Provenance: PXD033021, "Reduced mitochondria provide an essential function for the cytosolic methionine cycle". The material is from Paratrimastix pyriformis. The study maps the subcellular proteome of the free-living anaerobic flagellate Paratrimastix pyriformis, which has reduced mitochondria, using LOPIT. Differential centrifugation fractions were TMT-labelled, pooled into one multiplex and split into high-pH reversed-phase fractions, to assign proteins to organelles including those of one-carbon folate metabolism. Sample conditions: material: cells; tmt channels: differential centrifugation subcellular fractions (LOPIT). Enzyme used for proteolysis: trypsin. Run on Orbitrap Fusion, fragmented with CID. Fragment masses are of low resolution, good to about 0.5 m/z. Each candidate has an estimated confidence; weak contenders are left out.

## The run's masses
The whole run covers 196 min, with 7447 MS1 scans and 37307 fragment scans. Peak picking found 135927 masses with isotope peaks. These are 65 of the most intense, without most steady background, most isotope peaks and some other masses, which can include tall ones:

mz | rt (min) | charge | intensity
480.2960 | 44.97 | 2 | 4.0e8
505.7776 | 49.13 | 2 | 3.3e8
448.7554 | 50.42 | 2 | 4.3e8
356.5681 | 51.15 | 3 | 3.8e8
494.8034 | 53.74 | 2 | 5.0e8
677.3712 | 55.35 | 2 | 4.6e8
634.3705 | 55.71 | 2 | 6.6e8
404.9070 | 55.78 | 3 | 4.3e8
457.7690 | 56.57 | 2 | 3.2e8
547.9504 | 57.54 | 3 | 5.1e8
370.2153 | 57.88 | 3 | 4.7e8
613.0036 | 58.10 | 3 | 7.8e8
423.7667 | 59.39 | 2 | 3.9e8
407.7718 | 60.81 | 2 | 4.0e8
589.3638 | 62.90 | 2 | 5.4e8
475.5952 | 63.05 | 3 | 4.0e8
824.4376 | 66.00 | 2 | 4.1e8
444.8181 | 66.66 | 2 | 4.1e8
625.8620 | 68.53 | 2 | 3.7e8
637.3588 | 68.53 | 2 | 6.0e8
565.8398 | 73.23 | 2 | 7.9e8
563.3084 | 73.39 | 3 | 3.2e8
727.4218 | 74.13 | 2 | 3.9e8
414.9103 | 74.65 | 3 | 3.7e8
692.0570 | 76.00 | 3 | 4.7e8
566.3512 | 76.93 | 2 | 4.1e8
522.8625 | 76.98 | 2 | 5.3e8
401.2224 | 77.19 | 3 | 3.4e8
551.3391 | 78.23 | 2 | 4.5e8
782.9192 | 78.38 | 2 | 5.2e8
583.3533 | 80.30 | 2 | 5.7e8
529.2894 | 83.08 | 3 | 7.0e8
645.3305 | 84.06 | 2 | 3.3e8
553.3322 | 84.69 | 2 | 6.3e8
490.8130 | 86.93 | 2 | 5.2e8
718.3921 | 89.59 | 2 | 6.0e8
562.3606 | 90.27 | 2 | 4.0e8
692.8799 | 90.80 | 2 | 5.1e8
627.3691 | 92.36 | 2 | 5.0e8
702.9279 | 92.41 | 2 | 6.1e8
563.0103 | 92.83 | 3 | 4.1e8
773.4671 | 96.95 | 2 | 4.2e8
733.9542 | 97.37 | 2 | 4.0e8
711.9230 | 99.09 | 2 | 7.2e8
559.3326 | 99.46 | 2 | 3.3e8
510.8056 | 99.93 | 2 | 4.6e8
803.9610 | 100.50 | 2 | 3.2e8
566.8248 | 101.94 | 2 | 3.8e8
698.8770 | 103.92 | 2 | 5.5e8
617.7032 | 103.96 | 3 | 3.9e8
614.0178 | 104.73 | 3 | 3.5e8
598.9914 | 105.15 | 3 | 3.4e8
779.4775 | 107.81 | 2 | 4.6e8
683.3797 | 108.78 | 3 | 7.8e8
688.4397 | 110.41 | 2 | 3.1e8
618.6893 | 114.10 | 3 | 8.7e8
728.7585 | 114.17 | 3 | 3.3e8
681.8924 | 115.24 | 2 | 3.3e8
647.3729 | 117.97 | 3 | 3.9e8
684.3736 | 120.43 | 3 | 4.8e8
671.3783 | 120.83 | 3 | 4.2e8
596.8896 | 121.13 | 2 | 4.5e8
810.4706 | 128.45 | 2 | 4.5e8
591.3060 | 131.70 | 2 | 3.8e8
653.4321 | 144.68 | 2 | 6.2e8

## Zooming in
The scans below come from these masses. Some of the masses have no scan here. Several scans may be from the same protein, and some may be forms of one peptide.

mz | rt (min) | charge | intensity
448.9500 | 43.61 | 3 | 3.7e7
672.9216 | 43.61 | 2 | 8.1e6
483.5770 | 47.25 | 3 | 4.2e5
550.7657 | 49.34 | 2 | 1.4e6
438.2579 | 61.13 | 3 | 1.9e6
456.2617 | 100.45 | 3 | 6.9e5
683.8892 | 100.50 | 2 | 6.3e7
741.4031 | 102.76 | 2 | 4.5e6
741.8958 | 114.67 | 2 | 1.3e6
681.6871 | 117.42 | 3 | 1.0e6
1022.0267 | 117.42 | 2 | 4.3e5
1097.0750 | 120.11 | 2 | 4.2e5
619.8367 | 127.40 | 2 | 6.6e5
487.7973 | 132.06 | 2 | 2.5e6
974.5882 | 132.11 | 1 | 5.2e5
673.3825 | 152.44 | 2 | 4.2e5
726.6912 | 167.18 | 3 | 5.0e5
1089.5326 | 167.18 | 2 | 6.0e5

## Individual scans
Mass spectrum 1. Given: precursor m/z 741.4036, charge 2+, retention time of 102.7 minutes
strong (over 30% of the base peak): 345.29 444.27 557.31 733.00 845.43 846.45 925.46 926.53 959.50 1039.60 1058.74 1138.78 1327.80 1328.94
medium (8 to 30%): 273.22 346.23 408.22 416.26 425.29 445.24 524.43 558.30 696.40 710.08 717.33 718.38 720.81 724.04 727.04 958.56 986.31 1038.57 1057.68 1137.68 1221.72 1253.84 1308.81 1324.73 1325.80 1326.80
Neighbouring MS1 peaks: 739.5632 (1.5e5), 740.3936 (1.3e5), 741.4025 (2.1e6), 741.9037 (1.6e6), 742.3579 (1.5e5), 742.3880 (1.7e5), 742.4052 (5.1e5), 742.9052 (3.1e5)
Assignment: (tmt)-DVIC(cam)QIVYSR [99%]
Peak annotations: 425.29 -> y3, 524.43 -> y4, 925.46 -> y7, 1038.57 -> y8, 1137.68 -> y9, 345.29 -> b1, 444.27 -> b2, 557.31 -> b3, 717.33 -> b4, 845.43 -> b5, 958.56 -> b6, 1057.68 -> b7, 408.22 -> y3-NH3, 1039.60 -> b7-H2O, 416.26 -> a2, 445.24 -> b2 13C

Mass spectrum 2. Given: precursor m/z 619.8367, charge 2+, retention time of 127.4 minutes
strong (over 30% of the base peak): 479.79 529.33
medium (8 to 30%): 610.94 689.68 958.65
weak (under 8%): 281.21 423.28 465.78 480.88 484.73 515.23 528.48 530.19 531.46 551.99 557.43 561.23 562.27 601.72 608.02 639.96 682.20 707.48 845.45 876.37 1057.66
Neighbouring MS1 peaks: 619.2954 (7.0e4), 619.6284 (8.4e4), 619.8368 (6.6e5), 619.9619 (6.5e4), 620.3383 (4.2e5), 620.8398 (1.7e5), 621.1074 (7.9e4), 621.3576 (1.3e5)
Compared with scan 1, the neutral mass is about 243.13 Da lighter. Recurring here: scan 1's b3, b5, b6 and b7. Shifted by that mass: that scan's y4 to 281.21 (y2 here).
Assignment: (tmt)-DVIC(cam)QIVY [98%]
Peak annotations: 281.21 -> y2, 557.43 -> b3, 845.45 -> b5, 958.65 -> b6, 1057.66 -> b7, 529.33 -> a3, 610.94 -> precursor-H2O++

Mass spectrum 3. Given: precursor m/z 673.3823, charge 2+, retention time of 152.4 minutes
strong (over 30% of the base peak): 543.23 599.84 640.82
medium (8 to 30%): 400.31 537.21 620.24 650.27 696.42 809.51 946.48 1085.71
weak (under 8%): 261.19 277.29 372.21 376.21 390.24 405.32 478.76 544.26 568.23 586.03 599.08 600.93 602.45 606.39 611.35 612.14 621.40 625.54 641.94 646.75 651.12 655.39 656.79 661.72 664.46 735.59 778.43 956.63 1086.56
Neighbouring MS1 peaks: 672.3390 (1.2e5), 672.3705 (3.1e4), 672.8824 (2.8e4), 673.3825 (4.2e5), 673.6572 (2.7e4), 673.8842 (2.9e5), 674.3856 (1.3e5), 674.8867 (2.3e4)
Assignment: (tmt)-GLPAGAIFEIE [99%]
Peak annotations: 261.19 -> y2, 390.24 -> y3, 537.21 -> y4, 650.27 -> y5, 946.48 -> y9, 400.31 -> b2, 625.54 -> b5, 696.42 -> b6, 809.51 -> b7, 956.63 -> b8, 1085.71 -> b9, 664.46 -> precursor-H2O++, 651.12 -> y5 13C, 1086.56 -> b9 13C

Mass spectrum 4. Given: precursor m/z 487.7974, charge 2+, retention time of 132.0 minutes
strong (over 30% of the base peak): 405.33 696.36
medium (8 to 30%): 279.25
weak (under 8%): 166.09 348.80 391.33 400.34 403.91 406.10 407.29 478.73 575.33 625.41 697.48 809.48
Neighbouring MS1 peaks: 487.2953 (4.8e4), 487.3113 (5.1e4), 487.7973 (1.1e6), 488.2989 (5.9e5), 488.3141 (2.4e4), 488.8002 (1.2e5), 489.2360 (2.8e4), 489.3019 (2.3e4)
Relative to scan 3, this peptide measures about 371.17 Da lighter. Recurring here: that scan's b2, b5, b6 and b7. Moved by the same mass: scan 3's y4 to 166.09 (y1 here), y5 to 279.25 (y2 here), y9 to 575.33 (y6 here).
Assignment: (tmt)-GLPAGAIF [99%]
Peak annotations: 166.09 -> y1, 279.25 -> y2, 575.33 -> y6, 400.34 -> b2, 625.41 -> b5, 696.36 -> b6, 809.48 -> b7, 478.73 -> precursor-H2O++, 697.48 -> b6 13C

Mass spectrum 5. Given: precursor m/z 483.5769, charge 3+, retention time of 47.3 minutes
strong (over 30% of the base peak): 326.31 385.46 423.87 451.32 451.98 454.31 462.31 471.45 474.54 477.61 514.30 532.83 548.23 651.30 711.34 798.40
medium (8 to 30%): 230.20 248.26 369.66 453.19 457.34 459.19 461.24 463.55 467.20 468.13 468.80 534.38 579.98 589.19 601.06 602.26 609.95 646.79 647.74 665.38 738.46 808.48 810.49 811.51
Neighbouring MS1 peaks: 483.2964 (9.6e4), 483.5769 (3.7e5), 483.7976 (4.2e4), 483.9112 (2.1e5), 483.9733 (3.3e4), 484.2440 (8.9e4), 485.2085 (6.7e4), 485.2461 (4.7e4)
Assignment: (tmt)-C(cam)SAYSHELPR [99%]
Peak annotations: 385.46 -> y3, 514.30 -> y4, 651.30 -> y5, 326.31 -> y5++, 738.46 -> y6, 369.66 -> y6++, 451.32 -> y7++, 548.23 -> b3, 711.34 -> b4, 798.40 -> b5, 532.83 -> b7++, 589.19 -> b8++, 459.19 -> b2-H2O or b6-H2O++, 477.61 -> precursor-H2O+++

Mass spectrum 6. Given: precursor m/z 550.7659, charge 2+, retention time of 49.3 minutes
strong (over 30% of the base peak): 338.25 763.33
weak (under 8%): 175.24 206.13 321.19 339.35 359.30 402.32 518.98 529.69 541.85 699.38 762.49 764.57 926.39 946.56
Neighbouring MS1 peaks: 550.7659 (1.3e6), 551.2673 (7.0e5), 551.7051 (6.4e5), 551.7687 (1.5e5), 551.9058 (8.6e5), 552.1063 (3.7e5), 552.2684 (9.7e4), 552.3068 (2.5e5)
Assignment: (tmt)-EGMTDYR [90%]
Peak annotations: 175.24 -> y1, 338.25 -> y2, 359.30 -> b1, 763.33 -> b5, 926.39 -> b6, 321.19 -> y2-NH3, 541.85 -> precursor-H2O++

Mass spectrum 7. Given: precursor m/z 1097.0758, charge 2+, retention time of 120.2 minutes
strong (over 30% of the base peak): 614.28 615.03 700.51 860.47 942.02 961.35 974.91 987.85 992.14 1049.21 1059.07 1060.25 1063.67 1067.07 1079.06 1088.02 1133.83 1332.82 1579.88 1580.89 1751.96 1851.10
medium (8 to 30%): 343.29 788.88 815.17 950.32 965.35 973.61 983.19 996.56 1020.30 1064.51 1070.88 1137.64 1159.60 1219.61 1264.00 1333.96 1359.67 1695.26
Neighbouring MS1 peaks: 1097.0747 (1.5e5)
Assignment: (tmt)-IVGDFVLC(cam)SAYSHELPR as its M+1 isotope [80%]
Peak annotations: 1219.61 -> y10, 1332.82 -> y11, 343.29 -> b1, 614.28 -> b4, 860.47 -> b6, 973.61 -> b7, 1133.83 -> b8, 1088.02 -> precursor-H2O++, 1333.96 -> y11 13C

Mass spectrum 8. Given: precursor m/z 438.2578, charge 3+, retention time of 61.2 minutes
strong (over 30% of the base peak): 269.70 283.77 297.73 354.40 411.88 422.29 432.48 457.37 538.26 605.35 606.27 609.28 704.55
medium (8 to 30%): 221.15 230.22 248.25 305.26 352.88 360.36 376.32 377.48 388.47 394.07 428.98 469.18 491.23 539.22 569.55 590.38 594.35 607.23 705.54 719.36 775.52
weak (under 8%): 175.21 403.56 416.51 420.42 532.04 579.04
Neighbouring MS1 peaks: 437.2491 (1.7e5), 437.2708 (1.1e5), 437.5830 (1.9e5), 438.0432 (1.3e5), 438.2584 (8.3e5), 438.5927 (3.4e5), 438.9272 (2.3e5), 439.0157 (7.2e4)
Assignment: (tmt)-NLHLDDK(tmt) [95%]
Peak annotations: 376.32 -> y1, 491.23 -> y2, 606.27 -> y3, 719.36 -> y4, 360.36 -> y4++, 428.98 -> y5++, 457.37 -> b2, 594.35 -> b3, 297.73 -> b3++, 354.40 -> b4++, 411.88 -> b5++, 469.18 -> b6++, 432.48 -> precursor-H2O+++, 607.23 -> y3 13C

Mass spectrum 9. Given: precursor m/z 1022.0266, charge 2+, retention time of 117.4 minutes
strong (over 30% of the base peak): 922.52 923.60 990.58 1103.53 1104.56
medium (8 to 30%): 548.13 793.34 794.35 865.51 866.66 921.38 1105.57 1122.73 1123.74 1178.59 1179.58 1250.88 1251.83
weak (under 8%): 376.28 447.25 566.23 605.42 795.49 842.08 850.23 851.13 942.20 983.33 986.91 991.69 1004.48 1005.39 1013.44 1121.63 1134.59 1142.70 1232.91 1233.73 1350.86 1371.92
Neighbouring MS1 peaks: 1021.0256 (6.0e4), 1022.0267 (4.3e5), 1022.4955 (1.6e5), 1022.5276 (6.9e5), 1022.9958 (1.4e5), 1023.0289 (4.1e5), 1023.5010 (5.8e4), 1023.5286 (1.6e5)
Assignment: (ac)-M(ox)QTFQVGATVGPYSAAK(tmt) [99%]
Peak annotations: 376.28 -> y1, 447.25 -> y2, 605.42 -> y4, 865.51 -> y6, 922.52 -> y7, 1122.73 -> y9, 1250.88 -> y11, 566.23 -> b4, 793.34 -> b6, 921.38 -> b8, 1121.63 -> b10, 1178.59 -> b11, 548.13 -> b4-H2O, 1103.53 -> b10-H2O, 794.35 -> b6 13C, 866.66 -> y6 13C, 1123.74 -> y9 13C

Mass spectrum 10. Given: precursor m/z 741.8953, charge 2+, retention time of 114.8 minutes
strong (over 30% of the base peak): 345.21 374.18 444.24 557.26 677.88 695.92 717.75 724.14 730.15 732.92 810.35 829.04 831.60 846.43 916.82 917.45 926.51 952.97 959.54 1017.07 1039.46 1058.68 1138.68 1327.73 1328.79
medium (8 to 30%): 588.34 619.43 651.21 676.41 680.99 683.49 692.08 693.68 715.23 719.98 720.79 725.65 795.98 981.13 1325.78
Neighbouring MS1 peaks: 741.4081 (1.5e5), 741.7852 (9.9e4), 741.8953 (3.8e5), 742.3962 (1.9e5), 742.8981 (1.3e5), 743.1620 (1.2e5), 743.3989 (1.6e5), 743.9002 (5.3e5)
Compared with scan 1, the neutral mass is about 0.98 Da heavier. The peaks in common include that scan's b1, b2 and b3.
Assignment: (tmt)-DVIC(cam)Q(deam)IVYSR [99%]
Peak annotations: 926.51 -> y7, 1039.46 -> y8, 1138.68 -> y9, 345.21 -> b1, 444.24 -> b2, 557.26 -> b3, 846.43 -> b5, 959.54 -> b6, 1058.68 -> b7, 619.43 -> y5-H2O, 732.92 -> precursor-H2O++

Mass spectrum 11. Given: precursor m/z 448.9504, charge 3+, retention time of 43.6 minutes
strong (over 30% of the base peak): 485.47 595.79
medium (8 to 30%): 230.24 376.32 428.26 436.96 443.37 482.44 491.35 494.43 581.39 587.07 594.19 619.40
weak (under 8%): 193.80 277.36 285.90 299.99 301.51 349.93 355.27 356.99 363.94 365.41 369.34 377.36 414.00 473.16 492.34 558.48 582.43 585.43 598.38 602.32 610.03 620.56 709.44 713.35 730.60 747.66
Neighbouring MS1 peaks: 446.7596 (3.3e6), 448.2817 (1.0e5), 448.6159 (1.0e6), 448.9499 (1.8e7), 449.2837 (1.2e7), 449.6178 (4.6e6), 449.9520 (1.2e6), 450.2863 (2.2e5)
Assignment: (tmt)-RLVQQDK(tmt) [99%]
Peak annotations: 376.32 -> y1, 491.35 -> y2, 619.40 -> y3, 598.38 -> b3, 363.94 -> b4++, 428.26 -> b5++, 485.47 -> b6++, 602.32 -> y3-NH3, 482.44 -> b2-NH3, 581.39 -> b3-NH3, 443.37 -> precursor-H2O+++, 377.36 -> y1 13C, 492.34 -> y2 13C, 582.43 -> b3-NH3 13C, 620.56 -> y3 13C

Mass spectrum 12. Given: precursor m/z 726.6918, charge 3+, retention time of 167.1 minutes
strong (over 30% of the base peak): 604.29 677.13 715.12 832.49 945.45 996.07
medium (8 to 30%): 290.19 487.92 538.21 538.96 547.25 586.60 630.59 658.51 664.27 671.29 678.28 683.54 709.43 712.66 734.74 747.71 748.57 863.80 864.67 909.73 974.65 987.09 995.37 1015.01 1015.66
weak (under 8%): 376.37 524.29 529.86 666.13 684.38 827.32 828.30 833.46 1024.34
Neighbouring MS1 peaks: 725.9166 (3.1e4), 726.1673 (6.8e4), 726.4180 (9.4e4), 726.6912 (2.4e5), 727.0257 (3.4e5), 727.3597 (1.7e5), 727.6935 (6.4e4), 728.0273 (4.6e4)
Assignment: (tmt)-FGLPC(cam)GLTNYAAC(cam)YATGL [90%]
Peak annotations: 290.19 -> y3, 524.29 -> y5, 547.25 -> b3, 974.65 -> b7, 487.92 -> b7++, 677.13 -> b10++, 712.66 -> b11++, 747.71 -> b12++, 909.73 -> b14++, 945.45 -> b15++, 995.37 -> b16++, 1024.34 -> b17++, 666.13 -> y6-H2O, 586.60 -> b9-H2O++, 1015.01 -> b17-H2O++

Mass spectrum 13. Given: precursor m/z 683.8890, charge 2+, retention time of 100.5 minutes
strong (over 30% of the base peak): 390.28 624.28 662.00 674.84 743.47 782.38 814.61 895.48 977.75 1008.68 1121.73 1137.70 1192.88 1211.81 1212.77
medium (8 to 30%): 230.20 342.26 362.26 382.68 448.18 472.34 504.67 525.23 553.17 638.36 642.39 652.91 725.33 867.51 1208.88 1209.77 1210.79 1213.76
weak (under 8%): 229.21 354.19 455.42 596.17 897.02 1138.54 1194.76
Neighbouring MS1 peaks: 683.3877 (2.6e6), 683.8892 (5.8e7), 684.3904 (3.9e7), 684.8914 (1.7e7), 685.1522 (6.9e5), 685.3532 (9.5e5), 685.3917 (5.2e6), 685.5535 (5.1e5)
Assignment: (tmt)-C(cam)YATGLLLAR [99%]
Peak annotations: 472.34 -> y4, 642.39 -> y6, 743.47 -> y7, 814.61 -> y8, 977.75 -> y9, 390.28 -> b1, 553.17 -> b2, 624.28 -> b3, 725.33 -> b4, 782.38 -> b5, 895.48 -> b6, 1008.68 -> b7, 1121.73 -> b8, 1192.88 -> b9, 229.21 -> y2-NH3, 342.26 -> y3-NH3, 455.42 -> y4-NH3, 362.26 -> a1, 525.23 -> a2, 596.17 -> a3, 867.51 -> a6, 674.84 -> precursor-H2O++

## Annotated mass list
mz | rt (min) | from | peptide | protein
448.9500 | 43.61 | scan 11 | (tmt)-RLVQQDK(tmt) | 60S ribosomal protein L5 (A0ABQ8UHN3)
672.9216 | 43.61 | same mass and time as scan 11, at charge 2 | (tmt)-RLVQQDK(tmt) | 60S ribosomal protein L5 (A0ABQ8UHN3)
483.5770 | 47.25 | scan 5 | (tmt)-C(cam)SAYSHELPR | 60S ribosomal protein L5 (A0ABQ8UHN3)
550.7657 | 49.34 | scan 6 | (tmt)-EGMTDYR | 60S ribosomal protein L5 (A0ABQ8UHN3)
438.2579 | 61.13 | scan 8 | (tmt)-NLHLDDK(tmt) | 60S ribosomal protein L5 (A0ABQ8UHN3)
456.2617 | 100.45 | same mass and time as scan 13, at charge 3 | (tmt)-C(cam)YATGLLLAR | 60S ribosomal protein L5 (A0ABQ8UHN3)
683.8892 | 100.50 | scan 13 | (tmt)-C(cam)YATGLLLAR | 60S ribosomal protein L5 (A0ABQ8UHN3)
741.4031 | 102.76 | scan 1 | (tmt)-DVIC(cam)QIVYSR | 60S ribosomal protein L5 (A0ABQ8UHN3)
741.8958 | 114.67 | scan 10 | (tmt)-DVIC(cam)Q(deam)IVYSR | 60S ribosomal protein L5 (A0ABQ8UHN3)
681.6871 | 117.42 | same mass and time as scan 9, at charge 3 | (ac)-M(ox)QTFQVGATVGPYSAAK(tmt) | RidA family protein (A0ABQ8UC34)
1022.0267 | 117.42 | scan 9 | (ac)-M(ox)QTFQVGATVGPYSAAK(tmt) | RidA family protein (A0ABQ8UC34)
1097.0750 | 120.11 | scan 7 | (tmt)-IVGDFVLC(cam)SAYSHELPR as its M+1 isotope (uncertain) | 60S ribosomal protein L5 (A0ABQ8UHN3), if the peptide is right
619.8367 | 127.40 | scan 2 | (tmt)-DVIC(cam)QIVY | 60S ribosomal protein L5 (A0ABQ8UHN3)
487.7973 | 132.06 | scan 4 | (tmt)-GLPAGAIF | RidA family protein (A0ABQ8UC34)
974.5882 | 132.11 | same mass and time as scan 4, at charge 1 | (tmt)-GLPAGAIF | RidA family protein (A0ABQ8UC34)
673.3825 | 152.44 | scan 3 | (tmt)-GLPAGAIFEIE | RidA family protein (A0ABQ8UC34)
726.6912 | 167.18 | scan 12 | (tmt)-FGLPC(cam)GLTNYAAC(cam)YATGL | 60S ribosomal protein L5 (A0ABQ8UHN3)
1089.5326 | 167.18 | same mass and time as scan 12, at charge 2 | (tmt)-FGLPC(cam)GLTNYAAC(cam)YATGL | 60S ribosomal protein L5 (A0ABQ8UHN3)

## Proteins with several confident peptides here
- Scans 1, 2, 5, 6, 8, 10, 11, 12 and 13: 8 peptides of 60S ribosomal protein L5 (PAPYR_5505, A0ABQ8UHN3). These scans cover residues 185-191, 195-201, 219-228, 236-267 and 272-278 of its 472 residues. Scan 7 may belong here too.
- Scans 3, 4 and 9: 3 peptides of RidA family protein (PAPYR_7862, A0ABQ8UC34). These scans cover residues 1-17 and 105-115 of its 121 residues.